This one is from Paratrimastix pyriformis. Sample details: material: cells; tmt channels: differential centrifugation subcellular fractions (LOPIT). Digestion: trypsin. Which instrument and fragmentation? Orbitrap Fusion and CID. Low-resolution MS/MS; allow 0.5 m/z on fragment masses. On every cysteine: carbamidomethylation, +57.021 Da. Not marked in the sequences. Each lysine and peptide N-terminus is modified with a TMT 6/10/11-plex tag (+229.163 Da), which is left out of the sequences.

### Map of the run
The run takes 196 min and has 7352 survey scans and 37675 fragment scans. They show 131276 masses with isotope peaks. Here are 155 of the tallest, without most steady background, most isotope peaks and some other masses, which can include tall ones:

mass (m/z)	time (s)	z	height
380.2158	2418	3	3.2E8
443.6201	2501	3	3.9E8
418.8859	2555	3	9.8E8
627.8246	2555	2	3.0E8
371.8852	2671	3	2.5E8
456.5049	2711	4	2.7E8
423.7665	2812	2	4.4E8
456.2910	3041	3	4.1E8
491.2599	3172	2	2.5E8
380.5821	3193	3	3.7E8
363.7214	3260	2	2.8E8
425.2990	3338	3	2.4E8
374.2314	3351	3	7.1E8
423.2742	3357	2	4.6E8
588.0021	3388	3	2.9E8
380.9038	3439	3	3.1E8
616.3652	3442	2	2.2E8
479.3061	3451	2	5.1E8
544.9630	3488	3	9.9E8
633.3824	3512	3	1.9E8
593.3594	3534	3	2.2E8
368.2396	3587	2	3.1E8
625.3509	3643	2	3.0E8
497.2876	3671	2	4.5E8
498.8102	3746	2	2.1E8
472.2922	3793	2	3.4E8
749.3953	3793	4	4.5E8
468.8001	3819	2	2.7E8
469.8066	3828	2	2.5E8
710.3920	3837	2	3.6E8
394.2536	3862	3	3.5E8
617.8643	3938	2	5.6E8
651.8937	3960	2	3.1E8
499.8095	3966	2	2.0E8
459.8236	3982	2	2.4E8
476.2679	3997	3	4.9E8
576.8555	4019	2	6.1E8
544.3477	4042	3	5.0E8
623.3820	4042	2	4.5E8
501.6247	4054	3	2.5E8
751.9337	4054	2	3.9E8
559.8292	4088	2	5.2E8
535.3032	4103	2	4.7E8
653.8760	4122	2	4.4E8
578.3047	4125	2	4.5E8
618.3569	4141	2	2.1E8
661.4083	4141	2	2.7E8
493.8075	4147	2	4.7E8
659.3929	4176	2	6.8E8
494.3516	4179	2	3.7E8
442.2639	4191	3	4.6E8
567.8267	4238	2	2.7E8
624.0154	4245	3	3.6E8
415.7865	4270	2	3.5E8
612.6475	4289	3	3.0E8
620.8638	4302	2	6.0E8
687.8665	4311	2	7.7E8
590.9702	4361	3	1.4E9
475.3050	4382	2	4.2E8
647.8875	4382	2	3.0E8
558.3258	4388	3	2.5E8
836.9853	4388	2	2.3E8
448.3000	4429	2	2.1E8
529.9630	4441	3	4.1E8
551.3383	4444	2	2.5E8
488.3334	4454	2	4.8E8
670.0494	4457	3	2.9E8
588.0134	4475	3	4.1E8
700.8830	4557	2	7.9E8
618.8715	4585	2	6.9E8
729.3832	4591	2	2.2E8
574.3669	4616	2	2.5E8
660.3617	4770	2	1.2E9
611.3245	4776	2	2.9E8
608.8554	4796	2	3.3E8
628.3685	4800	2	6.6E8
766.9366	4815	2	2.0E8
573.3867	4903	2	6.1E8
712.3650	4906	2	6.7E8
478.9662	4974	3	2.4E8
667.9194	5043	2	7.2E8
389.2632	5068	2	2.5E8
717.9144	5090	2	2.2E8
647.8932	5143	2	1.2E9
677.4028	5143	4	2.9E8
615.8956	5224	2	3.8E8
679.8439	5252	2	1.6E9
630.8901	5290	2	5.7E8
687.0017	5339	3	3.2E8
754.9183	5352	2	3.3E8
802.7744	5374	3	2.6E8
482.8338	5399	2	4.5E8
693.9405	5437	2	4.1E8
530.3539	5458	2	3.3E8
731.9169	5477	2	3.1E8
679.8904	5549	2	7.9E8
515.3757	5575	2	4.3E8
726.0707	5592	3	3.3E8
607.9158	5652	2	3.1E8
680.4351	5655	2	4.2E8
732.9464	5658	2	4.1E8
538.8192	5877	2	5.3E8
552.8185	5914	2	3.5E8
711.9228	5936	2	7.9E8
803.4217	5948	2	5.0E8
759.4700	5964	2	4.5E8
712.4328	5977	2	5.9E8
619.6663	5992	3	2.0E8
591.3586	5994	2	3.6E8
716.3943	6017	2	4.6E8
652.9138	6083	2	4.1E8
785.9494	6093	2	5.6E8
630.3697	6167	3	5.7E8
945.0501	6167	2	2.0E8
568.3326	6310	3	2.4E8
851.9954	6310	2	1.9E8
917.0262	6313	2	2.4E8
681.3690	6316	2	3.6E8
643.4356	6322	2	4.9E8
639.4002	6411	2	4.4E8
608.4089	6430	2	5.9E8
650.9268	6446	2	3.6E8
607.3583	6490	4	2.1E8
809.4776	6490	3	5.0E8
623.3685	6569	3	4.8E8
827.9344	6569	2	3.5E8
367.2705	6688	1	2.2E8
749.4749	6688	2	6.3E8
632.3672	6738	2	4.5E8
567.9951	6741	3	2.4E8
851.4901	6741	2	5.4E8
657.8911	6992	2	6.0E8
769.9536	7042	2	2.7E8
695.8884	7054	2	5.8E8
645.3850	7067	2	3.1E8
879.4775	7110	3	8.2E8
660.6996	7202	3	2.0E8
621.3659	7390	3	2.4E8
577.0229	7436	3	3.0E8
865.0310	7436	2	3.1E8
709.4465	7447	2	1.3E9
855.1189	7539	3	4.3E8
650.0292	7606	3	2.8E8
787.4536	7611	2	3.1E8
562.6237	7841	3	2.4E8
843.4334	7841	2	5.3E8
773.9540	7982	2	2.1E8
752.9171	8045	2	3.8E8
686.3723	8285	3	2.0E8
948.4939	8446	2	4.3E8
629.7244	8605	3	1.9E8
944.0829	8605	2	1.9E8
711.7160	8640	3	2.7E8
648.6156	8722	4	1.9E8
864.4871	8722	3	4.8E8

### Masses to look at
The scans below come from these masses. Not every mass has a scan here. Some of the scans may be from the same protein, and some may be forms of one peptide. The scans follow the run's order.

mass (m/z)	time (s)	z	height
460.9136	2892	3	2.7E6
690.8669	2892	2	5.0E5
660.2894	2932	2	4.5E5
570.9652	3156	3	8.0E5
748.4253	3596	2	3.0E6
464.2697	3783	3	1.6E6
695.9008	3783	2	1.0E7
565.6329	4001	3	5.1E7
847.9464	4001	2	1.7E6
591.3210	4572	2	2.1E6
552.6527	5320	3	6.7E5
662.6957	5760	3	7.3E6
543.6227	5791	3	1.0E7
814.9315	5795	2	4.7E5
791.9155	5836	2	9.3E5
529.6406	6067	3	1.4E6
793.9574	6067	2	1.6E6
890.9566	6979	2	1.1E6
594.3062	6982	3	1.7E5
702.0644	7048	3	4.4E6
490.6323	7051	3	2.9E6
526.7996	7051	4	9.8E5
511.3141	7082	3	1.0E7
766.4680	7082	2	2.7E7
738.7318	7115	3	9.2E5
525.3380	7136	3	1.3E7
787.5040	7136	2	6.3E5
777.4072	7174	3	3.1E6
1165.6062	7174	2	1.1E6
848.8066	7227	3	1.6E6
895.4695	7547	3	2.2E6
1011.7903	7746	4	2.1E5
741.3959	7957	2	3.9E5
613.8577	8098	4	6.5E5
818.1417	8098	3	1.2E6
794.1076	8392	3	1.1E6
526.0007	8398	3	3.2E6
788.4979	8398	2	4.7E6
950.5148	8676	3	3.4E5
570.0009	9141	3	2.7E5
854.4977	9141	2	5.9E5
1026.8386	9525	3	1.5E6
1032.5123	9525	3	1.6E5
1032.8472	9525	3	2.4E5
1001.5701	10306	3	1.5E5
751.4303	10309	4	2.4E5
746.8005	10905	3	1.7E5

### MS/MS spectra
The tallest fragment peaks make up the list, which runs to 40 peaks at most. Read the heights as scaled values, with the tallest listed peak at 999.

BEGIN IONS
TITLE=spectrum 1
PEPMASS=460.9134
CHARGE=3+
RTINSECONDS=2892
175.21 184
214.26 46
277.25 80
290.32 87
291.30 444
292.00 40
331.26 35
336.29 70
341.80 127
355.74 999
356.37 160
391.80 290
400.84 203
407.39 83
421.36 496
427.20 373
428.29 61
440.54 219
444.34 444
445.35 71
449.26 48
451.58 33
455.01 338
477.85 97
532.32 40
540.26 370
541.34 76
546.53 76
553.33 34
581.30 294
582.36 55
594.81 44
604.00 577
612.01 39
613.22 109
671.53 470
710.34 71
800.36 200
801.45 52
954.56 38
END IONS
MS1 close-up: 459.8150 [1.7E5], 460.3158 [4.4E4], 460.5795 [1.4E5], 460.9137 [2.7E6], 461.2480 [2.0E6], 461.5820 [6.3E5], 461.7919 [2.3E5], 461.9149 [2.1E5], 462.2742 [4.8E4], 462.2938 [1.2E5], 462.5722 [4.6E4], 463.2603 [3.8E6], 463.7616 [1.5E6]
Assignments:
y_1	175.21
y_2	290.32
y_3	427.20
y_3++	214.26
y_4	540.26
y_5	671.53
y_5++	336.29
y_6	800.36
y_6++	400.84
b_1	331.26
b_2	444.34
b_3	581.30
b_3++	291.30
b_4	710.34
b_4++	355.74
b_5++	421.36
b_6	954.56
b_6++	477.85
b_7++	546.53
b_8++	604.00
y_6-H2O++	391.80
b_8-H2O++	594.81
a_3	553.33
p-H2O+++	455.01
y_3 13C	428.29
b_2 13C	445.35
y_4 13C	541.34
b_3 13C	582.36
y_6 13C	801.45
Rank 1: TLHEMLHDR
Confidence: confident, 99%

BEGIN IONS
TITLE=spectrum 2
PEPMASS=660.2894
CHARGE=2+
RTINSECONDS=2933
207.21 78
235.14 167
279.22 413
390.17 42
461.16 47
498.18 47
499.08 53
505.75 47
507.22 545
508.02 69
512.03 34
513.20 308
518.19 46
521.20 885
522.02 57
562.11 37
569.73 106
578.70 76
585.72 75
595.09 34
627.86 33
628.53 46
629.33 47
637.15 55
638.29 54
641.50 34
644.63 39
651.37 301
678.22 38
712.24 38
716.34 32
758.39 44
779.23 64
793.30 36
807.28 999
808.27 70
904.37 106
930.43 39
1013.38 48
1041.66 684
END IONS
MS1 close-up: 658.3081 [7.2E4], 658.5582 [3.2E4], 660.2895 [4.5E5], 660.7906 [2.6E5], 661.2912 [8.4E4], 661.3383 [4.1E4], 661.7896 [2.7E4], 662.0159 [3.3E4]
Assignments:
y_2	279.22
y_4	513.20
y_8	930.43
b_1	390.17
b_2	461.16
b_3	518.19
b_4	678.22
b_5	807.28
b_6	904.37
b_7++	521.20
b_8++	569.73
a_7	1013.38
p-H2O++	651.37
b_5 13C	808.27
Rank 1: CAGCEPHPY
Confidence: confident, 99%

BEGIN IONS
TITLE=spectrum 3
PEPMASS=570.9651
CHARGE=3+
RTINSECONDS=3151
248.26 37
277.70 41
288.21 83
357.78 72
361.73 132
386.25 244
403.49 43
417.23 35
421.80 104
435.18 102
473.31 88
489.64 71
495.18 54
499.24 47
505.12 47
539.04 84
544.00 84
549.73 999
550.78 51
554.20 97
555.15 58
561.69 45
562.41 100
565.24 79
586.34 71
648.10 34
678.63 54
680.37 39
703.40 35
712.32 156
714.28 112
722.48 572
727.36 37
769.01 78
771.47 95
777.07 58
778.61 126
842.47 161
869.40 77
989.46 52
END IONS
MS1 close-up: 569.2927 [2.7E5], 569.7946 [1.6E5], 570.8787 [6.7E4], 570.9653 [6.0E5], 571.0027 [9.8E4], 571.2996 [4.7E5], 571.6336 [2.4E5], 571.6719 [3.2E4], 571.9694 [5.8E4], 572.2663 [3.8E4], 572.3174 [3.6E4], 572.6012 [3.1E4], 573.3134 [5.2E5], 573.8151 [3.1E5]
Assignments:
y_2	288.21
y_3	417.23
y_4	554.20
y_4++	277.70
y_6	722.48
y_6++	361.73
y_7	869.40
y_7++	435.18
y_9++	499.24
b_2	473.31
b_3	586.34
b_4	714.28
b_5	771.47
b_5++	386.25
b_6	842.47
b_6++	421.80
b_7	989.46
b_7++	495.18
b_8++	544.00
b_10++	648.10
b_11++	712.32
b_12++	769.01
b_11-H2O++	703.40
p-H2O+++	565.24
Rank 1: QDLQGAM[+15.9949]PAHELR
Confidence: confident, 99%

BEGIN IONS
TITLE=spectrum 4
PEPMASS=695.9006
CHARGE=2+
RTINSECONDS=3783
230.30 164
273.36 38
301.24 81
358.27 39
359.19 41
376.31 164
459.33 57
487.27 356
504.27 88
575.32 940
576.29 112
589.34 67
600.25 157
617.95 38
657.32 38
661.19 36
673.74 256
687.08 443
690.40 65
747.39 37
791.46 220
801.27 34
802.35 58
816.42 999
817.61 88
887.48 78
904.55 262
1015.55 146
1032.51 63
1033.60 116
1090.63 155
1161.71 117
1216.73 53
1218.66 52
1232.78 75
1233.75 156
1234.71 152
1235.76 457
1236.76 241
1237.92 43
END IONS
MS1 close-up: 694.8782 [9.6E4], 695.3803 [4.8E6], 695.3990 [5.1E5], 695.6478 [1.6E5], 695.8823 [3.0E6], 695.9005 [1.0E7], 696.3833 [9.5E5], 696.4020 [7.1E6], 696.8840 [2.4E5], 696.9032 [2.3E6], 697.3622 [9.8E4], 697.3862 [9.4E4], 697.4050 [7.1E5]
Assignments:
y_1	376.31
y_2	504.27
y_3	575.32
y_4	690.40
y_5	791.46
y_6	904.55
y_7	1033.60
y_8	1090.63
b_1	301.24
b_3	487.27
b_4	600.25
b_6	816.42
b_8	1015.55
y_1-NH3	359.19
a_1	273.36
a_3	459.33
p-H2O++	687.08
y_3 13C	576.29
b_6 13C	817.61
Rank 1: AGELTDAQK
Confidence: confident, 99%

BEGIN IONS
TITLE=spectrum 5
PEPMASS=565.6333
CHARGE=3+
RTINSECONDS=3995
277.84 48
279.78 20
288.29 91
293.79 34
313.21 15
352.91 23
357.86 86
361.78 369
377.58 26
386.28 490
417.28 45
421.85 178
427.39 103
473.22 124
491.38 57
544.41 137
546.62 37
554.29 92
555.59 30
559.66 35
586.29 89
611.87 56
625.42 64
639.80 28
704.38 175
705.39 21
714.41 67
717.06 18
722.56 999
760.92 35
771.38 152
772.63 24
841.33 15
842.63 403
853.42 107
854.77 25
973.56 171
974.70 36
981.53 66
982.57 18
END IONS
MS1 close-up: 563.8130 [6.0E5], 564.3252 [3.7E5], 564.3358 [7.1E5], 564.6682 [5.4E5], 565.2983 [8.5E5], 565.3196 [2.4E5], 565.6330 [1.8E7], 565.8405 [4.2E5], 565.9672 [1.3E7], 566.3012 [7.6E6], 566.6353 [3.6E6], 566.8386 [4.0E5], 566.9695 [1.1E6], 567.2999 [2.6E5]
Compared with scan 3, this peptide measures about 16.00 Da lighter. Shared peaks include scan 3's b_6, b_6++, y_2, y_3, y_4, y_4++, y_6 and y_6++. Moved by the same mass, divided by the ion's charge: scan 3's b_7 to 973.56, b_10++ to 639.80, b_11++ to 704.38, b_12++ to 760.92, y_7 to 853.42.
Assignments:
y_2	288.29
y_3	417.28
y_4	554.29
y_4++	277.84
y_5	625.42
y_6	722.56
y_6++	361.78
y_7	853.42
y_7++	427.39
y_9	981.53
y_9++	491.38
y_10++	555.59
y_11++	611.87
b_2	473.22
b_3	586.29
b_4	714.41
b_5	771.38
b_5++	386.28
b_6	842.63
b_6++	421.85
b_7	973.56
b_10++	639.80
b_11++	704.38
b_12++	760.92
b_7 13C	974.70
y_9 13C	982.57
Rank 1: QDLQGAMPAHELR
Confidence: confident, 99%

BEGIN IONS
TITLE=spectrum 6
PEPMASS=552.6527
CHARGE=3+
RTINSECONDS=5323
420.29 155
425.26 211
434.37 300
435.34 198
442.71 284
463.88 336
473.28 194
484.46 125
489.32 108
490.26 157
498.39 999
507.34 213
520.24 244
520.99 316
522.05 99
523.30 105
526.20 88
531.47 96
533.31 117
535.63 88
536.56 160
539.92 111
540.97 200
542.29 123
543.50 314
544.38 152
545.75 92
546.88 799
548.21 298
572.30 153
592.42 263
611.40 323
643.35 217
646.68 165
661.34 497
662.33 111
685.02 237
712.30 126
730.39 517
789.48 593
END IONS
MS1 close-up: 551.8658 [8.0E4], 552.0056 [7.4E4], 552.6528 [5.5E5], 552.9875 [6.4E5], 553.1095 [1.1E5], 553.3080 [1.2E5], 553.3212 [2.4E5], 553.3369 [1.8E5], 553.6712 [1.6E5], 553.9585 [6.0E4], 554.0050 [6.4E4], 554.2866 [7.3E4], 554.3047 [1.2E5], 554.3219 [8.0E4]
Assignments:
y_5	661.34
y_6	789.48
y_7++	463.88
y_8++	507.34
y_10++	592.42
b_3	473.28
b_4	572.30
b_5	643.35
b_6	730.39
b_7++	434.37
b_8++	498.39
b_10++	611.40
b_11++	685.02
p-H2O+++	546.88
y_5 13C	662.33
Rank 1: GGEVASHQLLFLR
Confidence: confident, 99%

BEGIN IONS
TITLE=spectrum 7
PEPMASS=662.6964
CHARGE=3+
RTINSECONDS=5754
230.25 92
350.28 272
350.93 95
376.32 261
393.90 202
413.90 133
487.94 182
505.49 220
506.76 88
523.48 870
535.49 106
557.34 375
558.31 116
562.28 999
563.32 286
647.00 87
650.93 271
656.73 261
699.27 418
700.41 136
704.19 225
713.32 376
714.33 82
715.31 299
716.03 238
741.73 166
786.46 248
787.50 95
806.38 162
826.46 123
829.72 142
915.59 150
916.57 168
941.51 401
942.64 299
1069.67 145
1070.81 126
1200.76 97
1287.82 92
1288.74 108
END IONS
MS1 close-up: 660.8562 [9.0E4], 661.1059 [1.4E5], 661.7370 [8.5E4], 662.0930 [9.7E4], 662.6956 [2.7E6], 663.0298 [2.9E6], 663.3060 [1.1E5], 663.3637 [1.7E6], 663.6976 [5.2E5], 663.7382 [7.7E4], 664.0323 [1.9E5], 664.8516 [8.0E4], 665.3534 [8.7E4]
Assignments:
y_1	376.32
y_2	505.49
y_3	562.28
y_4	699.27
y_4++	350.28
y_5	786.46
y_5++	393.90
y_7++	487.94
y_8++	523.48
y_12++	715.31
y_14++	829.72
b_3	557.34
b_6	826.46
b_6++	413.90
b_7	941.51
b_8++	506.76
b_9	1069.67
b_9++	535.49
b_10	1200.76
b_11	1287.82
b_13++	741.73
b_14++	806.38
b_5 or b_12++	713.32
b_3 13C	558.31
y_3 13C	563.32
y_4 13C	700.41
y_5 13C	787.50
b_7 13C	942.64
Rank 1: VLDVGIDAGMSHGEK
Confidence: confident, 99%

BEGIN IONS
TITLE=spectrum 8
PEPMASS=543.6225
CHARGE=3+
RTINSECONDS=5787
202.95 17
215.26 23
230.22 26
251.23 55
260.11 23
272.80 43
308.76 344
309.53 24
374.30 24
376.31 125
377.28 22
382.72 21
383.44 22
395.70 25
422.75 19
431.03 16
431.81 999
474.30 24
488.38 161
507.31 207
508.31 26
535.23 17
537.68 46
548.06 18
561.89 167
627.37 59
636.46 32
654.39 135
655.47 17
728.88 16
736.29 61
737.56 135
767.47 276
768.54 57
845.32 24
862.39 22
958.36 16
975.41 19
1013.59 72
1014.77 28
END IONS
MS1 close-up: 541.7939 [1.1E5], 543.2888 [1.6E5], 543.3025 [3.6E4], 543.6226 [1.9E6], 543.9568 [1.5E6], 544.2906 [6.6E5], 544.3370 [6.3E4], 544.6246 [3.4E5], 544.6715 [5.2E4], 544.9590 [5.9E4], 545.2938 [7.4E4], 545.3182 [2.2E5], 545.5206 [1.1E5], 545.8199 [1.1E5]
Assignments:
y_1	376.31
y_2	507.31
y_3	654.39
y_4	767.47
y_6	1013.59
b_2++	251.23
b_3++	308.76
b_4++	374.30
b_5	862.39
b_5++	431.81
b_6	975.41
b_6++	488.38
b_7++	561.89
b_8++	627.37
y_3-H2O	636.46
p-H2O+++	537.68
y_1 13C	377.28
y_2 13C	508.31
y_3 13C	655.47
y_4 13C	768.54
y_6 13C	1014.77
Rank 1: RDDMDLFMK
Confidence: confident, 99%

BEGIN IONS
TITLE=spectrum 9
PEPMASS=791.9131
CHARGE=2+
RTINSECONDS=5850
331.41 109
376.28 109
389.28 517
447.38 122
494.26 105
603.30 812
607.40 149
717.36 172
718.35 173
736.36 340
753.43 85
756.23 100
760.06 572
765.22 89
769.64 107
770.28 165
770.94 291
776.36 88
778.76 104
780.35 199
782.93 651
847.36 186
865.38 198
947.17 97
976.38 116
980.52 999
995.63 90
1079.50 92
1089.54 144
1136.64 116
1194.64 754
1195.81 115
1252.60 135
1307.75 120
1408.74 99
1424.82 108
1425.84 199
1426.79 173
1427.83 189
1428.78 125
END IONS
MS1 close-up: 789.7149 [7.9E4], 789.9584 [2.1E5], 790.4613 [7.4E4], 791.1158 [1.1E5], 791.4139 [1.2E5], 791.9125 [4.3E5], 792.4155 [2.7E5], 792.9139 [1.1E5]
Assignments:
y_3	389.28
y_5	603.30
y_7	847.36
y_8	976.38
y_9	1089.54
y_10	1252.60
b_1	331.41
b_2	494.26
b_3	607.40
b_4	736.36
b_5	865.38
b_6	980.52
b_7	1079.50
b_8	1194.64
b_9	1307.75
b_10	1408.74
y_6 or b_4-H2O	718.35
p-H2O++	782.93
b_8 13C	1195.81
Rank 1: TYLEEDVDLTR
Confidence: confident, 99%

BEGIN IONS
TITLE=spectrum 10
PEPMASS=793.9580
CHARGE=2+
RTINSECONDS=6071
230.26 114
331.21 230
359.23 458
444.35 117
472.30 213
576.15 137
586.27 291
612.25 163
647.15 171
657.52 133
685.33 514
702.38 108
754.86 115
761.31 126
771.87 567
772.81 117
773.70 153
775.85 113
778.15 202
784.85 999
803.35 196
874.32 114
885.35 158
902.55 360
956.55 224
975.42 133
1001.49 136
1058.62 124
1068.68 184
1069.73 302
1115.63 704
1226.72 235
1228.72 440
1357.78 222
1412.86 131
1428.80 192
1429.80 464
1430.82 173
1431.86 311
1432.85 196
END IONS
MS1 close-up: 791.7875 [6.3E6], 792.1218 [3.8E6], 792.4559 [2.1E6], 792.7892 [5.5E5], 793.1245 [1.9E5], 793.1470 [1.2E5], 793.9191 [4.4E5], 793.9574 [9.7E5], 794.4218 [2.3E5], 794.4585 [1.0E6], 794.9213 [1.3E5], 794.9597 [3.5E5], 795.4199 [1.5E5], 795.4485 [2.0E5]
Assignments:
y_6	702.38
y_7	803.35
y_8	902.55
y_9	1001.49
y_10	1058.62
y_11	1115.63
y_12	1228.72
b_1	359.23
b_2	472.30
b_4	586.27
b_5	685.33
b_8	956.55
b_9	1069.73
b_12	1412.86
a_1	331.21
a_2	444.35
a_5	657.52
b_7 or y_8-NH3	885.35
p-H2O++	784.85
Rank 1: EIGGVVTAITNQR
Confidence: confident, 99%

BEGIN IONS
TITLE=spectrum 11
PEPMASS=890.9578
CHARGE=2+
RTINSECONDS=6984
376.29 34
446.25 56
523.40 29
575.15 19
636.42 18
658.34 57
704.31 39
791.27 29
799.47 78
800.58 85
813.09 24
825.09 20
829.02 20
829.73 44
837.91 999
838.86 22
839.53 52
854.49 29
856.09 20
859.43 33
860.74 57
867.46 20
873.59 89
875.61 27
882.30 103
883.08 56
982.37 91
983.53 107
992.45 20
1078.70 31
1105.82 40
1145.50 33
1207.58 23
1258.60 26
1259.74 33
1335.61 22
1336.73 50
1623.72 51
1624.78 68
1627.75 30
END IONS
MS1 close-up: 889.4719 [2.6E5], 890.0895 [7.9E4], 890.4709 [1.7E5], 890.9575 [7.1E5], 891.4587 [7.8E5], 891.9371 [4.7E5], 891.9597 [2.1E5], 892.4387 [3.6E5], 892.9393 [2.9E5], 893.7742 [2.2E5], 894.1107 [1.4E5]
Assignments:
y_1	376.29
y_2	523.40
y_3	636.42
y_4	799.47
y_8	1335.61
b_2	446.25
b_4	704.31
b_5	867.46
b_6	982.37
b_7	1145.50
b_8	1258.60
p-H2O++	882.30
Rank 1: TDEEYDYLFK
Confidence: confident, 99%

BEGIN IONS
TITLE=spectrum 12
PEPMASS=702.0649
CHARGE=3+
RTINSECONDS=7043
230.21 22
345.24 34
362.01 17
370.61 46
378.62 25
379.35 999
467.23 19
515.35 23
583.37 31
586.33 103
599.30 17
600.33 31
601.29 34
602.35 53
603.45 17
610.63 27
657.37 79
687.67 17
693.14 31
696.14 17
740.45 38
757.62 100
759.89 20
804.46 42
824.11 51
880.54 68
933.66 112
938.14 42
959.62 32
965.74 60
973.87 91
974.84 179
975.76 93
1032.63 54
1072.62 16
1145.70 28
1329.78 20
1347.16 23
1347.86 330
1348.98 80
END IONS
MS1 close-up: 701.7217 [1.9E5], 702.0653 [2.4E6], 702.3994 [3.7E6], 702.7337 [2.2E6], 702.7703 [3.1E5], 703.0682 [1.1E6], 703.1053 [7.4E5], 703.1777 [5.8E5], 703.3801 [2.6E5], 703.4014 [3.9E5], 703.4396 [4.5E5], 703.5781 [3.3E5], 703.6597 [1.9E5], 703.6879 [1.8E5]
Assignments:
y_4	757.62
y_4++	379.35
y_6	959.62
y_7	1072.62
y_13++	824.11
y_14++	880.54
b_1	345.24
b_3	515.35
b_5	657.37
b_6	804.46
b_7	933.66
b_8	1032.63
b_9	1145.70
b_11	1347.86
b_14++	965.74
y_4-NH3	740.45
b_4 or y_8++	586.33
b_11 13C	1348.98
Rank 1: DLGAAFEVLSDPQKR
Confidence: confident, 99%

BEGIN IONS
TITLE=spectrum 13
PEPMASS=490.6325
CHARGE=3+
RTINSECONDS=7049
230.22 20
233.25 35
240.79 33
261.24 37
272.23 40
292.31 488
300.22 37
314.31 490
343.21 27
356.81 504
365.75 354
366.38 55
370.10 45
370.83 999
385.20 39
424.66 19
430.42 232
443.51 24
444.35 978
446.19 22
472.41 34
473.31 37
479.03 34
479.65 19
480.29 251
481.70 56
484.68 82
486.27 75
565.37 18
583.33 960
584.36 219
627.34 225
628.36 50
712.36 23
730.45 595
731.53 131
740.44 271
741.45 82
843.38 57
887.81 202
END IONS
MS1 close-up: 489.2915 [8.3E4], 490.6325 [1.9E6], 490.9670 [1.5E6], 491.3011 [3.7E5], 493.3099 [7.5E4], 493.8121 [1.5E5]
Assignments:
y_2	272.23
y_3	385.20
y_4	486.27
y_5	583.33
y_5++	292.31
y_6	730.45
y_6++	365.75
y_7	843.38
b_1	343.21
b_2	480.29
b_2++	240.79
b_3	627.34
b_3++	314.31
b_4	740.44
b_4++	370.83
b_5++	444.35
y_6-H2O++	356.81
p-H2O+++	484.68
y_5 13C	584.36
b_3 13C	628.36
y_6 13C	731.53
b_4 13C	741.45
Rank 1: IHFIFPTIPR
Confidence: confident, 99%

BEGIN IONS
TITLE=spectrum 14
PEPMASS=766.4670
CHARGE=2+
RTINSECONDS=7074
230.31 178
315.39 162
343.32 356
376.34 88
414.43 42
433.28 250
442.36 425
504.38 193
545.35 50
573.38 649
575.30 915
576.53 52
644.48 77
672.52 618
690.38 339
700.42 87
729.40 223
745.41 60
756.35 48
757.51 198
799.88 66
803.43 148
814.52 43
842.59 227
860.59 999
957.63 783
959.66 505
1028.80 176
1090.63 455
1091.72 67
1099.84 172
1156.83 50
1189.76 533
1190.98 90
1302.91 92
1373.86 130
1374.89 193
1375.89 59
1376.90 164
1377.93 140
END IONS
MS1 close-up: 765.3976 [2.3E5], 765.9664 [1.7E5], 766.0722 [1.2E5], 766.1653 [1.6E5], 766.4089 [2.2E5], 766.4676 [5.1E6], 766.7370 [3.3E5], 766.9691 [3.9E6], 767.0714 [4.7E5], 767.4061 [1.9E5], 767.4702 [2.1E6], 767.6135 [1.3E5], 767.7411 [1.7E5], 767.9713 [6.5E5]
Assignments:
y_1	376.34
y_2	433.28
y_3	504.38
y_4	575.30
y_5	690.38
y_6	803.43
y_7	860.59
y_8	959.66
y_9	1090.63
y_10	1189.76
b_1	343.32
b_2	442.36
b_3	573.38
b_4	672.52
b_5	729.40
b_6	842.59
b_7	957.63
b_8	1028.80
b_9	1099.84
b_10	1156.83
a_1	315.39
a_2	414.43
a_3	545.35
a_4	644.48
a_6	814.52
p-H2O++	757.51
y_9 13C	1091.72
Rank 1: IVMVGLDAAGK
Confidence: confident, 99%

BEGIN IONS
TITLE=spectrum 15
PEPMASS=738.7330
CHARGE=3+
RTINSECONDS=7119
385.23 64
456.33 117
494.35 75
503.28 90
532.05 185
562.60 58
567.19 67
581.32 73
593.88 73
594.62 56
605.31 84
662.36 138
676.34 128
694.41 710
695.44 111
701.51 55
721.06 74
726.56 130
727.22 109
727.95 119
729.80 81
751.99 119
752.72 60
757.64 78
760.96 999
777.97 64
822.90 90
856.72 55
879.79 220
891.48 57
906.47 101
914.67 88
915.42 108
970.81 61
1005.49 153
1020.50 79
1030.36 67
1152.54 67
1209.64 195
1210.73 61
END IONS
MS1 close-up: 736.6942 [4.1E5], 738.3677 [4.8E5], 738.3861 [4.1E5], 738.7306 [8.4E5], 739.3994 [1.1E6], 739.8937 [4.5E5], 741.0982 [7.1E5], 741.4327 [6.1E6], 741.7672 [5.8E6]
Assignments:
y_7	891.48
y_9	1152.54
y_13++	760.96
b_3	581.32
b_4	694.41
b_8++	532.05
b_11++	727.95
b_14++	906.47
b_16++	1020.50
y_3-H2O	385.23
y_13-H2O++	751.99
b_4-H2O	676.34
y_8++ or b_7++	503.28
y_10++ or b_9++	605.31
y_8 or b_7	1005.49
b_9 or y_10	1209.64
b_4 13C	695.44
Rank 1: IHTIPTIGFNMEEVEVR
Confidence: confident, 99%

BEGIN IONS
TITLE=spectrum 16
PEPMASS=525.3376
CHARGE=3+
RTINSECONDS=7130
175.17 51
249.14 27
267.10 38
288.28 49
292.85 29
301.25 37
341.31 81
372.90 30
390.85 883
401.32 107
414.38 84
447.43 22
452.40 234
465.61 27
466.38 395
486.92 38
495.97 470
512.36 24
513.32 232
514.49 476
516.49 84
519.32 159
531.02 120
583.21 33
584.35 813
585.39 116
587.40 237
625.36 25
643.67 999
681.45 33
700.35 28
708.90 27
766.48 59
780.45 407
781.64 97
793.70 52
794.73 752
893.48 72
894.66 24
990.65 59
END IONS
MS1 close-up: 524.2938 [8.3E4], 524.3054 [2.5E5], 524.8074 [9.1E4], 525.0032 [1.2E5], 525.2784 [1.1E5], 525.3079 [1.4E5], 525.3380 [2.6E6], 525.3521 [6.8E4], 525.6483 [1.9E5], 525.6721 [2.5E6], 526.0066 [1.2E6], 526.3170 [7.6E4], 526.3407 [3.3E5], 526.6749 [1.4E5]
Assignments:
y_1	175.17
y_6	780.45
y_6++	390.85
y_7	893.48
y_7++	447.43
y_8	990.65
y_8++	495.97
b_3	584.35
b_4	681.45
b_4++	341.31
b_10++	700.35
p-H2O+++	519.32
b_3 13C	585.39
y_6 13C	781.64
y_7 13C	894.66
Rank 1: TRPPIPPRVRR
Confidence: probable, 95%

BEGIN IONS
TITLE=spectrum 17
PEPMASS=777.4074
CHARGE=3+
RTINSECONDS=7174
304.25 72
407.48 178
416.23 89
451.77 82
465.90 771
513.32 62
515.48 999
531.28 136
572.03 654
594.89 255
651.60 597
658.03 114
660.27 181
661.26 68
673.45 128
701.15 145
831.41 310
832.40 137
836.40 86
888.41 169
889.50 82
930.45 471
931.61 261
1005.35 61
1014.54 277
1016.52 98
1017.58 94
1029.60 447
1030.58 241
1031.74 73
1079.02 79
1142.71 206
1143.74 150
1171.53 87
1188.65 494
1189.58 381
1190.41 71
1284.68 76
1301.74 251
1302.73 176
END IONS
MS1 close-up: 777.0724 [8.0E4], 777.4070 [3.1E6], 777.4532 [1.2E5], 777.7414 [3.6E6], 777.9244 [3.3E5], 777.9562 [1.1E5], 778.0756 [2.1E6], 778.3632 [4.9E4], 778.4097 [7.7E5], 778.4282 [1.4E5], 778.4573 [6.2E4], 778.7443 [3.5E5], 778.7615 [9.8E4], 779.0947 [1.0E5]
Assignments:
y_2	304.25
y_4	531.28
y_5	660.27
y_7	888.41
y_8	1016.52
y_10	1188.65
y_10++	594.89
y_11	1301.74
y_11++	651.60
y_12++	701.15
b_4	673.45
b_6	831.41
b_6++	416.23
b_7	930.45
b_7++	465.90
b_8	1029.60
b_8++	515.48
b_9	1142.71
b_9++	572.03
b_11++	658.03
b_14++	836.40
b_18++	1079.02
y_4-H2O	513.32
y_10-NH3	1171.53
y_11-NH3	1284.68
y_5 13C	661.26
b_6 13C	832.40
y_7 13C	889.50
b_7 13C	931.61
b_8 13C	1030.58
b_9 13C	1143.74
y_10 13C	1189.58
y_11 13C	1302.73
Rank 1: ESNITGVVIN[+0.9840]GQDIENLER
Confidence: probable, 85%
Alternative assignments: ESNITGVVINGQ[+0.9840]DIENLER [unlikely, 5%]

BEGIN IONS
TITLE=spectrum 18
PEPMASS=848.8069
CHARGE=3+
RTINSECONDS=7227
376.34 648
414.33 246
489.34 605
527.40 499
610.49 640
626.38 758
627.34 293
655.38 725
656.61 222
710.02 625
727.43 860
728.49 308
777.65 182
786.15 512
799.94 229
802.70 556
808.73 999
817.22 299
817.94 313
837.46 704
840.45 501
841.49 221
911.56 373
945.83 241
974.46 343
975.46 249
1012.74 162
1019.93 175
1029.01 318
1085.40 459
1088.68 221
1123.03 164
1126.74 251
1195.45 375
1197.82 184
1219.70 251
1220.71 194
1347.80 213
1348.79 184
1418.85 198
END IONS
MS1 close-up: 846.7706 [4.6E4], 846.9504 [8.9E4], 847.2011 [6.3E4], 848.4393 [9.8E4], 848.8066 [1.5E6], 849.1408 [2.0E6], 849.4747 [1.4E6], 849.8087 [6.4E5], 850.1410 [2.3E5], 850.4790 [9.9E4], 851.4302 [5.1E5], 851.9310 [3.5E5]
Assignments:
y_1	376.34
y_2	489.34
y_3	626.38
y_4	727.43
y_5	840.45
y_6	911.56
y_7	1012.74
y_8	1126.74
y_9	1197.82
y_12++	786.15
y_15++	945.83
y_18++	1123.03
b_2	414.33
b_3	527.40
b_4	655.38
b_5	802.70
b_7	974.46
b_8	1088.68
b_9	1219.70
b_9++	610.49
b_10	1347.80
b_11	1418.85
b_11++	710.02
b_13++	817.22
b_17++	1029.01
b_18++	1085.40
b_13-H2O++	808.73
b_17-H2O++ or b_17-NH3++	1019.93
y_3 13C	627.34
y_4 13C	728.49
b_7 13C	975.46
b_9 13C	1220.71
b_10 13C	1348.79
Rank 1: ALIQFGDNMQANTALTHLK
Confidence: confident, 99%

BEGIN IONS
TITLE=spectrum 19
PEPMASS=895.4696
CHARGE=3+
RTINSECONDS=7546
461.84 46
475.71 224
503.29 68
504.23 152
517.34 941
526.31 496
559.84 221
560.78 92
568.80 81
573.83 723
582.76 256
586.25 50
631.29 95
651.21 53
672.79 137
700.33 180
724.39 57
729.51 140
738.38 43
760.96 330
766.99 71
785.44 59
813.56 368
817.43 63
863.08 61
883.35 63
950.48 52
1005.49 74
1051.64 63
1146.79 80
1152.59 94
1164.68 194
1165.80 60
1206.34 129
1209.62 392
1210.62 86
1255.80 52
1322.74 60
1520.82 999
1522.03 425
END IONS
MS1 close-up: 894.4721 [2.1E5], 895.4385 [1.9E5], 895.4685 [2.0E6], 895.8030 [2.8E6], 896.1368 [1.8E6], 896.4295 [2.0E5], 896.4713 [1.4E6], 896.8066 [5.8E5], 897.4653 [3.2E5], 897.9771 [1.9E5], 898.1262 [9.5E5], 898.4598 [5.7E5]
Compared with scan 15, this peptide measures about 470.21 Da heavier. The peaks in common include that scan's y_9 and y_13++. Shifted by that mass, divided by the ion's charge: that scan's b_3 to 1051.64 (b_7 here), b_4 to 1164.68 (b_8 here), b_8++ to 766.99 (b_12++ here), b_16++ to 1255.80 (b_20++ here).
Assignments:
y_5	631.29
y_8	1005.49
y_8++	503.29
y_9	1152.59
y_10	1209.62
y_11	1322.74
y_13	1520.82
y_13++	760.96
y_14++	817.43
b_3	586.25
b_4	700.33
b_5	813.56
b_6	950.48
b_6++	475.71
b_7	1051.64
b_7++	526.31
b_8	1164.68
b_8++	582.76
b_11++	738.38
b_12++	766.99
b_19++	1206.34
b_20++	1255.80
b_8-H2O	1146.79
b_10-H2O++	672.79
b_11-H2O++	729.51
a_5	785.44
b_8 13C	1165.80
y_10 13C	1210.62
Rank 1: LNENIHTIPTIGFNMEEVEVR
Confidence: confident, 99%

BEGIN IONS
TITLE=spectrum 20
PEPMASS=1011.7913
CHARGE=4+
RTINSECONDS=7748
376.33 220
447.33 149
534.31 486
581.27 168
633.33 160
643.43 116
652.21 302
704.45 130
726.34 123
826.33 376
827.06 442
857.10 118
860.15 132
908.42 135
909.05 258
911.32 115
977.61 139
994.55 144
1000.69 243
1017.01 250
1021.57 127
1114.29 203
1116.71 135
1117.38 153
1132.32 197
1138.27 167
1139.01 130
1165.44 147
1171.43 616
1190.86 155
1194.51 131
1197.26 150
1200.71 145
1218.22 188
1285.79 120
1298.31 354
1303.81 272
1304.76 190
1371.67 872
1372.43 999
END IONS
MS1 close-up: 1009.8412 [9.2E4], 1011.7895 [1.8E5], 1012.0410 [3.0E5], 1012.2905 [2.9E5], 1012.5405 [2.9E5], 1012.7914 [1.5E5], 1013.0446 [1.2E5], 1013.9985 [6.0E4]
Assignments:
y_1	376.33
y_2	447.33
y_3	534.31
y_4	633.33
y_5	704.45
y_8	1021.57
y_11	1303.81
y_11++	652.21
y_22++	1197.26
b_13++	826.33
b_17++	1017.01
b_19++	1116.71
b_24++	1371.67
y_11-H2O	1285.79
b_7-H2O	994.55
y_11 13C	1304.76
Rank 1: QDIPLDTTPDAVRPGLITVM[+15.9949]GGTFPGQTTDAVSAK
Confidence: probable, 90%

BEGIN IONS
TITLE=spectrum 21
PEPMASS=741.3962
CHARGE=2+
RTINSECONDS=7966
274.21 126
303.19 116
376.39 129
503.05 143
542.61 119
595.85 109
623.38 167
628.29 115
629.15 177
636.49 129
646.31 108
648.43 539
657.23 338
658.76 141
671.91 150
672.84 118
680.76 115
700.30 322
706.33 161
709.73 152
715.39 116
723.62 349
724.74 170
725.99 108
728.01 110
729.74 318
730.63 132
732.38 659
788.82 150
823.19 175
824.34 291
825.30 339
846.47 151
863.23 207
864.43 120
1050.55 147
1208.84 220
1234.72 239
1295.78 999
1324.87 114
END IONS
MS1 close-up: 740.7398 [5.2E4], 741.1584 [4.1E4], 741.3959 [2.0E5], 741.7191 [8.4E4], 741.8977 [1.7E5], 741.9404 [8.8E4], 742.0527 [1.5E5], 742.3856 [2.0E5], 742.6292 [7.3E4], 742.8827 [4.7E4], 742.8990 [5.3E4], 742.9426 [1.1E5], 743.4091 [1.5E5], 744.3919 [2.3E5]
Assignments:
y_3	274.21
y_6	503.05
y_8	657.23
b_5	825.30
b_8	1050.55
b_10	1208.84
b_11	1295.78
a_1	303.19
p-H2O++	732.38
Rank 1: TLFFSPGASASPA
Confidence: possible, 60%
Alternative assignments: other [possible, 40%]

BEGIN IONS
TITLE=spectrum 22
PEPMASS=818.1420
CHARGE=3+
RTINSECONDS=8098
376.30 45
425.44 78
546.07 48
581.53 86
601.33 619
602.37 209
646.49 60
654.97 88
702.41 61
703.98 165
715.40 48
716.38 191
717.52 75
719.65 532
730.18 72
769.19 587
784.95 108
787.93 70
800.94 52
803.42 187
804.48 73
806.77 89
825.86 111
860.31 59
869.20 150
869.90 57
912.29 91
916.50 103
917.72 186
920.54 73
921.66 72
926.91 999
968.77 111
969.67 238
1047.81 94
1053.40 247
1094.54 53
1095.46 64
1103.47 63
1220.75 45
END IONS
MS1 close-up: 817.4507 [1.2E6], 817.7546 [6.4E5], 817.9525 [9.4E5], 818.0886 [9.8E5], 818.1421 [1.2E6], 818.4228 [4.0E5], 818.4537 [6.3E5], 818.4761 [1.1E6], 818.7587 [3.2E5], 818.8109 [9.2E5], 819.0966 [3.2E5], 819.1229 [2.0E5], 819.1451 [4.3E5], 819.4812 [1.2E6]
Assignments:
y_1	376.30
y_3	601.33
y_4	716.38
y_5	803.42
y_6	916.50
b_3++	425.44
b_6++	546.07
b_7++	581.53
b_8++	654.97
b_9++	719.65
b_10++	769.19
b_11++	825.86
b_12++	869.20
b_13++	926.91
b_13-H2O++	917.72
y_3 13C	602.37
y_5 13C	804.48
Rank 1: FKDLGAAFEVLSDPQK
Confidence: confident, 99%

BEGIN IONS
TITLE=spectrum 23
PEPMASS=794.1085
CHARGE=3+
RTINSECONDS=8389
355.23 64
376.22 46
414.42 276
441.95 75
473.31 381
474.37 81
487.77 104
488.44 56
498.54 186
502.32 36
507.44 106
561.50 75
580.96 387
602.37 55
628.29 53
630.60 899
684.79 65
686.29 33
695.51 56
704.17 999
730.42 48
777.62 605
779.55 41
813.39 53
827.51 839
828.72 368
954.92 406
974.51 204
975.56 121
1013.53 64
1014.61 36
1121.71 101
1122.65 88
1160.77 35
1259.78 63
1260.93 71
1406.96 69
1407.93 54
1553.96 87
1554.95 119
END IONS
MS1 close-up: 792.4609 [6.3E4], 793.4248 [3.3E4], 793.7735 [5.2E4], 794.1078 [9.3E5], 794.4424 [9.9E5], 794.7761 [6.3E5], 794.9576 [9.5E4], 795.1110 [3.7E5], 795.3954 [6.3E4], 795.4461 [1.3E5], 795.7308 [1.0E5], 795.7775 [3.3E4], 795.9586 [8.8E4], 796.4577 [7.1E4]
Assignments:
y_1	376.22
y_2	473.31
y_3	602.37
y_4	730.42
y_5	827.51
y_5++	414.42
y_6	974.51
y_6++	487.77
y_7	1121.71
y_7++	561.50
y_9++	684.79
b_5	628.29
b_7	813.39
b_9	1013.53
b_9++	507.44
b_10	1160.77
b_10++	580.96
b_11	1259.78
b_11++	630.60
b_12	1406.96
b_12++	704.17
b_13	1553.96
b_13++	777.62
b_16++	954.92
b_9-H2O++	498.54
y_2 13C	474.37
y_6 13C	975.56
b_9 13C	1014.61
y_7 13C	1122.65
b_12 13C	1407.93
Rank 1: AANAAGQSIFVFFPQEPK
Confidence: confident, 99%

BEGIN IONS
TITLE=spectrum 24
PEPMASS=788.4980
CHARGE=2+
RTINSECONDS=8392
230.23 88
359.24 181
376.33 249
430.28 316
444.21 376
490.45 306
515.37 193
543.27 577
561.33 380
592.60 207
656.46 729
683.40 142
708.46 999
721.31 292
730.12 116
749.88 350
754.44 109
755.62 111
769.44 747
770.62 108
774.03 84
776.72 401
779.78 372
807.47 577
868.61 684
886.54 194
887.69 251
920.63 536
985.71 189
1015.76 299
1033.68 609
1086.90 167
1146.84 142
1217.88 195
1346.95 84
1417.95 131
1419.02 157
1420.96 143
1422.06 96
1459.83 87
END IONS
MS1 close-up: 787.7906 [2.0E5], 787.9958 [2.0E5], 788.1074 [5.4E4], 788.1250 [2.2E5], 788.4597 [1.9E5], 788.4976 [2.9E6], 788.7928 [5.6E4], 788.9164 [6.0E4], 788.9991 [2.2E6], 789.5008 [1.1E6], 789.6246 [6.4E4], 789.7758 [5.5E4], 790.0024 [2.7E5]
Assignments:
y_1	376.33
y_2	490.45
y_3	561.33
y_4	708.46
y_5	807.47
y_6	920.63
y_7	1033.68
y_8	1146.84
y_9	1217.88
b_1	359.24
b_2	430.28
b_3	543.27
b_4	656.46
b_5	769.44
b_6	868.61
b_7	1015.76
a_3	515.37
p-H2O++	779.78
b_5 13C	770.62
Rank 1: EAILLVFANK
Confidence: confident, 99%

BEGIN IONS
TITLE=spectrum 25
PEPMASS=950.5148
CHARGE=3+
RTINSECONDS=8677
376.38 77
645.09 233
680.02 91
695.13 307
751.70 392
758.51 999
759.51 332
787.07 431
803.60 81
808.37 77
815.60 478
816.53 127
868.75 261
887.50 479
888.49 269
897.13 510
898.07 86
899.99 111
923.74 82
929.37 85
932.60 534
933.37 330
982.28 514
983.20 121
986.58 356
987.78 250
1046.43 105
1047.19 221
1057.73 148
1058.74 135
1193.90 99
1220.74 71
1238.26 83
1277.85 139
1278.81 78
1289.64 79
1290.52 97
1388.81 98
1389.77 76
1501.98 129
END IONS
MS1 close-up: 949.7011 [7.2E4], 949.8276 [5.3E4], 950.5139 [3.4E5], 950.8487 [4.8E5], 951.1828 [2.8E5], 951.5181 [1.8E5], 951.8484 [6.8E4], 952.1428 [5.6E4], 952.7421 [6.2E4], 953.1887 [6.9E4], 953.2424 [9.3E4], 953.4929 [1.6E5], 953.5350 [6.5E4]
Assignments:
y_1	376.38
y_5	758.51
y_6	887.50
y_7	986.58
y_8	1057.73
y_9	1220.74
y_10	1277.85
b_9	1289.64
b_10	1388.81
b_10++	695.13
b_11	1501.98
b_11++	751.70
b_12++	787.07
b_13++	815.60
b_14++	897.13
b_15++	932.60
b_16++	982.28
b_17++	1046.43
b_15-H2O++	923.74
y_5 13C	759.51
y_6 13C	888.49
y_10 13C	1278.81
b_10 13C	1389.77
Rank 1: WCSNEINGVVIAGYAVEPTLAK
Confidence: probable, 90%

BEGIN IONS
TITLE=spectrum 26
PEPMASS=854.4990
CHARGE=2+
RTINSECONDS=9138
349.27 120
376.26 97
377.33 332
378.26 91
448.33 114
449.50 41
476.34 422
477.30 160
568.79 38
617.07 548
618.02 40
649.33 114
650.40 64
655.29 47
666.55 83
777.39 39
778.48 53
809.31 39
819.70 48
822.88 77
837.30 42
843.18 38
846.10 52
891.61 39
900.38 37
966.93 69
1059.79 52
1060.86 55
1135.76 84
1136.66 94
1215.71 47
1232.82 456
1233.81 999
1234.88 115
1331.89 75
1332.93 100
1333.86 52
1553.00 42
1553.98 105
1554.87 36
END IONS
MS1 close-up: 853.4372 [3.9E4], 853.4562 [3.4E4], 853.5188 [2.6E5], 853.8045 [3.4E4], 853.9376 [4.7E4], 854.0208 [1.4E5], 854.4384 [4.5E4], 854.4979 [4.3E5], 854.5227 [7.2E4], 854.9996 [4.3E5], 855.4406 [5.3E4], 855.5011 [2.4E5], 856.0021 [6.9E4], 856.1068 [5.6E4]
Assignments:
y_1	376.26
y_3	649.33
y_4	778.48
y_5	891.61
y_7	1135.76
y_8	1232.82
y_8++	617.07
y_9	1331.89
y_9++	666.55
b_1	377.33
b_2	476.34
b_7	1059.79
b_9	1332.93
y_8-NH3	1215.71
a_1	349.27
a_2	448.33
b_1 13C	378.26
b_2 13C	477.30
y_3 13C	650.40
b_9 13C	1333.86
Rank 1: FVPPFLESWK
Confidence: confident, 99%

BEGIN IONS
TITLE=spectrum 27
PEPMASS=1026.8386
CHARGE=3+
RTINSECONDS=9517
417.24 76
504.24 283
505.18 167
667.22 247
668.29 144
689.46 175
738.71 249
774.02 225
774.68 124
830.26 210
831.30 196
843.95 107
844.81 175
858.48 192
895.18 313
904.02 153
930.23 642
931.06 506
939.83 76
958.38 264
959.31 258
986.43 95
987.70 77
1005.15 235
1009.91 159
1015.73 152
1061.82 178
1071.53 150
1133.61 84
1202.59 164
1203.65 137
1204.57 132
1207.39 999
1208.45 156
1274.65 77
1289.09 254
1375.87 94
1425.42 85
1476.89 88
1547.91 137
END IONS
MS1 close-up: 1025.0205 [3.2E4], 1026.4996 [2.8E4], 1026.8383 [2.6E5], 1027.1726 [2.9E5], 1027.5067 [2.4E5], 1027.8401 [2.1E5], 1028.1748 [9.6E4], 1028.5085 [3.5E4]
Assignments:
y_4	417.24
y_5	504.24
y_6	667.22
y_7	830.26
y_8	958.38
y_9	1071.53
y_10	1202.59
b_5	858.48
b_6	986.43
b_7	1133.61
b_11++	774.02
b_13-H2O++	843.95
b_15-H2O++	930.23
y_10 13C	1203.65
Rank 1: NQCLLQFQDVASATAMLQYYSQGGR
Confidence: probable, 90%

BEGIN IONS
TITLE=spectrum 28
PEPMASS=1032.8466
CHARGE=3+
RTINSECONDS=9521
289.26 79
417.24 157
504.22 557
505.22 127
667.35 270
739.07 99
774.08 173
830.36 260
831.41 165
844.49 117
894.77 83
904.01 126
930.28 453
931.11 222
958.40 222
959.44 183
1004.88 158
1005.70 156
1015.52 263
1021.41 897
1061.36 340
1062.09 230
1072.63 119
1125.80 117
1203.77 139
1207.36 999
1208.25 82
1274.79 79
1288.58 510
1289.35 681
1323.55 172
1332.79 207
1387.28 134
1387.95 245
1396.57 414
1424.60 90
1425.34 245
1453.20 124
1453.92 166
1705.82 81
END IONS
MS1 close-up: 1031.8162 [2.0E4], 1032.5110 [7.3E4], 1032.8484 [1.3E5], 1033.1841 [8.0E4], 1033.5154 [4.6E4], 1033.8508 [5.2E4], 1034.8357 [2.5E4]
Assignments:
y_3	289.26
y_4	417.24
y_5	504.22
y_6	667.35
y_7	830.36
y_8	958.40
b_10++	739.07
b_13	1705.82
b_14++	904.01
b_13-H2O++	844.49
b_15-H2O++	930.28
y_5 13C	505.22
y_7 13C	831.41
Rank 1: N[+0.9840]QCLLQFQDVASATAM[+15.9949]LQYYSQGGR isolated at M+1
Confidence: possible, 50%
Alternative assignments: NQCLLQFQDVASATAM[+15.9949]LQYYSQGGR isolated at M+2 [unlikely, 20%]; NQCLLQFQ[+0.9840]DVASATAM[+15.9949]LQYYSQGGR isolated at M+1 [unlikely, 5%]; NQCLLQ[+0.9840]FQDVASATAM[+15.9949]LQYYSQGGR isolated at M+1 [unlikely, 5%]; other [unlikely, 20%]

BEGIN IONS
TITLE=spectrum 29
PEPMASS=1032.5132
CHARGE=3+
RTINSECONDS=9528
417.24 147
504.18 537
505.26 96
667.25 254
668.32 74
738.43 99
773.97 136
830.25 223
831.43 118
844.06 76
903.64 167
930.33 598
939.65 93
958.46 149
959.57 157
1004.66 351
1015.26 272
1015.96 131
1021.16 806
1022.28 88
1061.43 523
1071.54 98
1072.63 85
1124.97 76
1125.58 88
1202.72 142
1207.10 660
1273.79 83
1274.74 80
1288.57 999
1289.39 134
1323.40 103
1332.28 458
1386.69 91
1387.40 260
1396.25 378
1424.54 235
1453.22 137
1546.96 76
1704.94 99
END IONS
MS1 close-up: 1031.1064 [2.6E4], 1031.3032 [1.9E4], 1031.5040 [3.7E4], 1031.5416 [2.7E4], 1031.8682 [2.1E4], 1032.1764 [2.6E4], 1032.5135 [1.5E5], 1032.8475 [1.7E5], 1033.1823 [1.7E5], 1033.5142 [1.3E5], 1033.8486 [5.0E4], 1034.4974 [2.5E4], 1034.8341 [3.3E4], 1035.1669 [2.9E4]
Assignments:
y_4	417.24
y_5	504.18
y_6	667.25
y_7	830.25
y_8	958.46
y_9	1071.54
b_10++	738.43
b_11	1546.96
b_11++	773.97
b_13	1704.94
b_14++	903.64
b_13-H2O++	844.06
b_15-H2O++	930.33
y_5 13C	505.26
y_6 13C	668.32
y_7 13C	831.43
y_9 13C	1072.63
Rank 1: NQCLLQFQDVASATAM[+15.9949]LQYYSQGGR isolated at M+1
Confidence: probable, 90%

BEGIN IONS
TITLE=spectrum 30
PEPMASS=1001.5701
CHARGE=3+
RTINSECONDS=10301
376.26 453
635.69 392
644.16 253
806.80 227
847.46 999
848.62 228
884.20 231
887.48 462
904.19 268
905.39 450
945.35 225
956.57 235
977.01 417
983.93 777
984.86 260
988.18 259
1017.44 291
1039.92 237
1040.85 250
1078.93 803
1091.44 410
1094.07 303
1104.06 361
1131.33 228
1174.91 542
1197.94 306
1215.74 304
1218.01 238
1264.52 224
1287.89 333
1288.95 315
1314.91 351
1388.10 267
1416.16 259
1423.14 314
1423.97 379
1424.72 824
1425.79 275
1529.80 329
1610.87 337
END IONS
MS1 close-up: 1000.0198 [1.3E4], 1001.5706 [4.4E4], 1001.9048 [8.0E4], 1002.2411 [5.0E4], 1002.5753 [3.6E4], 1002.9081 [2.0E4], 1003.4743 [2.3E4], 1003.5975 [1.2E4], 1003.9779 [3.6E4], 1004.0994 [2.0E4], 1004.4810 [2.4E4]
Assignments:
y_1	376.26
y_6	1174.91
y_7	1287.89
y_11++	887.48
y_15++	1078.93
b_6	847.46
b_8	1017.44
b_13	1529.80
b_11-H2O++	635.69
b_6 13C	848.62
y_7 13C	1288.95
Rank 1: CALTGDGLVNGLEWLAQELKK
Confidence: confident, 99%

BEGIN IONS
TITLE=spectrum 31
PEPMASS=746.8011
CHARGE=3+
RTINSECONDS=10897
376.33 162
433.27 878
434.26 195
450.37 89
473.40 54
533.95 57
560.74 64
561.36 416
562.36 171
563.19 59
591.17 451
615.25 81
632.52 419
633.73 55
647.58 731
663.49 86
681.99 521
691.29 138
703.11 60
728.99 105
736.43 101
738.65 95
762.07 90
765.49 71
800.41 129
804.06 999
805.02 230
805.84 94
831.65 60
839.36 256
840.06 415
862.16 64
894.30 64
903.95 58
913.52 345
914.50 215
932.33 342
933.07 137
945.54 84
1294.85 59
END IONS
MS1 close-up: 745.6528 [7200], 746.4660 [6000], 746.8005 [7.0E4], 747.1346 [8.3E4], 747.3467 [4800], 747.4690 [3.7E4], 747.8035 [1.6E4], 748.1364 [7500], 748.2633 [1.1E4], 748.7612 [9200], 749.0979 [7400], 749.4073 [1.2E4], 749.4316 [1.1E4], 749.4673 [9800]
Assignments:
y_1	376.33
y_2	433.27
y_3	561.36
y_4	632.52
y_7	945.54
y_7++	473.40
y_11++	663.49
b_5	800.41
b_6	913.52
b_9++	591.17
b_10++	647.58
b_11++	691.29
b_13++	804.06
b_14++	839.36
b_16++	932.33
b_11-H2O++	681.99
b_12-H2O++	738.65
y_10++ or y_4-NH3	615.25
y_2 13C	434.26
y_3 13C	562.36
b_6 13C	914.50
Rank 1: EILSQLPGLISIIAQGK
Confidence: confident, 99%

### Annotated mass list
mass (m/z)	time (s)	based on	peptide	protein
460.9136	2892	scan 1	TLHEMLHDR	DNA-directed RNA polymerases I (A0ABQ8UQG1)
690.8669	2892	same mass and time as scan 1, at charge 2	TLHEMLHDR	DNA-directed RNA polymerases I (A0ABQ8UQG1)
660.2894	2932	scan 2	CAGCEPHPY	Uncharacterized protein (A0ABQ8UAE2)
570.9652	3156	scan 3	QDLQGAM[+15.9949]PAHELR	ADP-ribosylation factor 1 (A0ABQ8UBF6)
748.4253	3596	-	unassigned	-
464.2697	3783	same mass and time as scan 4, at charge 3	AGELTDAQK	DnaJ subfamily A member 2 (A0ABQ8UVP4)
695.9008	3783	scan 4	AGELTDAQK	DnaJ subfamily A member 2 (A0ABQ8UVP4)
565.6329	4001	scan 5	QDLQGAMPAHELR	ADP-ribosylation factor 1 (A0ABQ8UBF6)
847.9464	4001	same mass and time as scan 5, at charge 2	QDLQGAMPAHELR	ADP-ribosylation factor 1 (A0ABQ8UBF6)
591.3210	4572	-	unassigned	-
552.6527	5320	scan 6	GGEVASHQLLFLR	General vesicular transport factor (A0ABQ8UJJ9)
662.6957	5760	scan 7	VLDVGIDAGMSHGEK	DnaJ subfamily A member 2 (A0ABQ8UVP4)
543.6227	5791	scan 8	RDDMDLFMK	DnaJ subfamily A member 2 (A0ABQ8UVP4)
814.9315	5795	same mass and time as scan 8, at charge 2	RDDMDLFMK	DnaJ subfamily A member 2 (A0ABQ8UVP4)
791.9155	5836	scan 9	TYLEEDVDLTR	General vesicular transport factor (A0ABQ8UJJ9)
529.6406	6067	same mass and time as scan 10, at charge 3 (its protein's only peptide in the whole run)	EIGGVVTAITNQR	Eukaryotic translation initiation factor 3 30 kDa subunit (A0ABQ8UHV4) (rests on one peptide)
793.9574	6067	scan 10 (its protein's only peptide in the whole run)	EIGGVVTAITNQR	Eukaryotic translation initiation factor 3 30 kDa subunit (A0ABQ8UHV4) (rests on one peptide)
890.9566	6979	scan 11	TDEEYDYLFK	Ras-related protein Rab-11B (A0ABQ8UGR0)
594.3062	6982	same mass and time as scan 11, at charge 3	TDEEYDYLFK	Ras-related protein Rab-11B (A0ABQ8UGR0)
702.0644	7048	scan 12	DLGAAFEVLSDPQKR	DnaJ subfamily A member 2 (A0ABQ8UVP4)
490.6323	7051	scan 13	IHFIFPTIPR	Uncharacterized protein (A0ABQ8UAE2)
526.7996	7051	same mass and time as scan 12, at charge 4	DLGAAFEVLSDPQKR	DnaJ subfamily A member 2 (A0ABQ8UVP4)
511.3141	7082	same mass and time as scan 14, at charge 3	IVMVGLDAAGK	ADP-ribosylation factor 1 (A0ABQ8UBF6)
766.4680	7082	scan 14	IVMVGLDAAGK	ADP-ribosylation factor 1 (A0ABQ8UBF6)
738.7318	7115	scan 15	IHTIPTIGFNMEEVEVR	ADP-ribosylation factor 1 (A0ABQ8UBF6)
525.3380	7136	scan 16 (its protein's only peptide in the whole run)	TRPPIPPRVRR	Spp2/MOS2 G-patch domain-containing protein (A0ABQ8UY36) (rests on one peptide)
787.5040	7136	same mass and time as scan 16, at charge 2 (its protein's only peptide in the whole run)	TRPPIPPRVRR	Spp2/MOS2 G-patch domain-containing protein (A0ABQ8UY36) (rests on one peptide)
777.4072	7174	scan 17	ESNITGVVIN[+0.9840]GQDIENLER (site uncertain)	Uridylate kinase (A0ABQ8UTF8)
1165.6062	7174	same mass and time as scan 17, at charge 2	ESNITGVVIN[+0.9840]GQDIENLER (site uncertain)	Uridylate kinase (A0ABQ8UTF8)
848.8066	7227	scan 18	ALIQFGDNMQANTALTHLK	Polypyrimidine tract-binding protein 3 (A0ABQ8USK8)
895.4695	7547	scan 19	LNENIHTIPTIGFNMEEVEVR	ADP-ribosylation factor 1 (A0ABQ8UBF6)
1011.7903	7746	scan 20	QDIPLDTTPDAVRPGLITVM[+15.9949]GGTFPGQTTDAVSAK	Uridylate kinase (A0ABQ8UTF8)
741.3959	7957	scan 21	TLFFSPGASASPA (uncertain)	Uncharacterized protein (A0ABQ8UAE2), if the peptide is right
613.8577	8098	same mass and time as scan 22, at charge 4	FKDLGAAFEVLSDPQK	DnaJ subfamily A member 2 (A0ABQ8UVP4)
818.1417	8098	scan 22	FKDLGAAFEVLSDPQK	DnaJ subfamily A member 2 (A0ABQ8UVP4)
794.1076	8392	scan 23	AANAAGQSIFVFFPQEPK	DNA-directed RNA polymerases I (A0ABQ8UQG1)
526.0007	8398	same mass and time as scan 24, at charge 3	EAILLVFANK	ADP-ribosylation factor 1 (A0ABQ8UBF6)
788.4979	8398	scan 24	EAILLVFANK	ADP-ribosylation factor 1 (A0ABQ8UBF6)
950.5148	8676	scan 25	WCSNEINGVVIAGYAVEPTLAK	Cleavage and polyadenylation specificity factor 73 (A0ABQ8UFM2)
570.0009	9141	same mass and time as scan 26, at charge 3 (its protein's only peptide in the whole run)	FVPPFLESWK	Uncharacterized protein (A0ABQ8U9L3) (rests on one peptide)
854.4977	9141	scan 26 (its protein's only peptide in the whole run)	FVPPFLESWK	Uncharacterized protein (A0ABQ8U9L3) (rests on one peptide)
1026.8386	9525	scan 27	NQCLLQFQDVASATAMLQYYSQGGR	Polypyrimidine tract-binding protein 3 (A0ABQ8USK8)
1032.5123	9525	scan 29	NQCLLQFQDVASATAM[+15.9949]LQYYSQGGR isolated at M+1	Polypyrimidine tract-binding protein 3 (A0ABQ8USK8)
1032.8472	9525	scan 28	N[+0.9840]QCLLQFQDVASATAM[+15.9949]LQYYSQGGR isolated at M+1 (only a guess)	Polypyrimidine tract-binding protein 3 (A0ABQ8USK8), if the peptide is right
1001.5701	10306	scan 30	CALTGDGLVNGLEWLAQELKK	ADP-ribosylation factor 1 (A0ABQ8UBF6)
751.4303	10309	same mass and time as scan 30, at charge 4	CALTGDGLVNGLEWLAQELKK	ADP-ribosylation factor 1 (A0ABQ8UBF6)
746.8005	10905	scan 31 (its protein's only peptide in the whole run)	EILSQLPGLISIIAQGK	Uncharacterized protein (A0ABQ8UHA8) (rests on one peptide)

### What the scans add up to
- Scans 1 and 23: 2 peptides of DNA-directed RNA polymerases I (PAPYR_2523, A0ABQ8UQG1). These scans cover residues 15-23 and 58-75 of its 190 residues.
- Scans 2 and 13: 2 peptides of Uncharacterized protein (PAPYR_8580, A0ABQ8UAE2). These scans cover residues 54-63 and 489-497 of its 553 residues. Scan 21 may belong here too.
- Scans 3, 5, 14, 15, 19, 24 and 30: 6 peptides of ADP-ribosylation factor 1 (PAPYR_8108, A0ABQ8UBF6). These scans cover residues 54-64, 73-93, 160-182 and 202-222 of its 225 residues.
- Scans 4, 7, 8, 12 and 22: 5 peptides of DnaJ subfamily A member 2 (PAPYR_431, A0ABQ8UVP4). These scans cover residues 56-72, 225-239, 271-279 and 349-357 of its 416 residues.
- Scans 6 and 9: 2 peptides of General vesicular transport factor (PAPYR_4692, A0ABQ8UJJ9). These scans cover residues 56-66 and 343-355 of its 1008 residues.
- Scans 17 and 20: 2 peptides of Uridylate kinase (PAPYR_3093, A0ABQ8UTF8). These scans cover residues 97-131 and 198-216 of its 231 residues.
- Scans 18, 27 and 29: 2 peptides of Polypyrimidine tract-binding protein 3 (PAPYR_3350, A0ABQ8USK8). These scans cover residues 57-81 and 282-300 of its 1048 residues. Scan 28 may belong here too.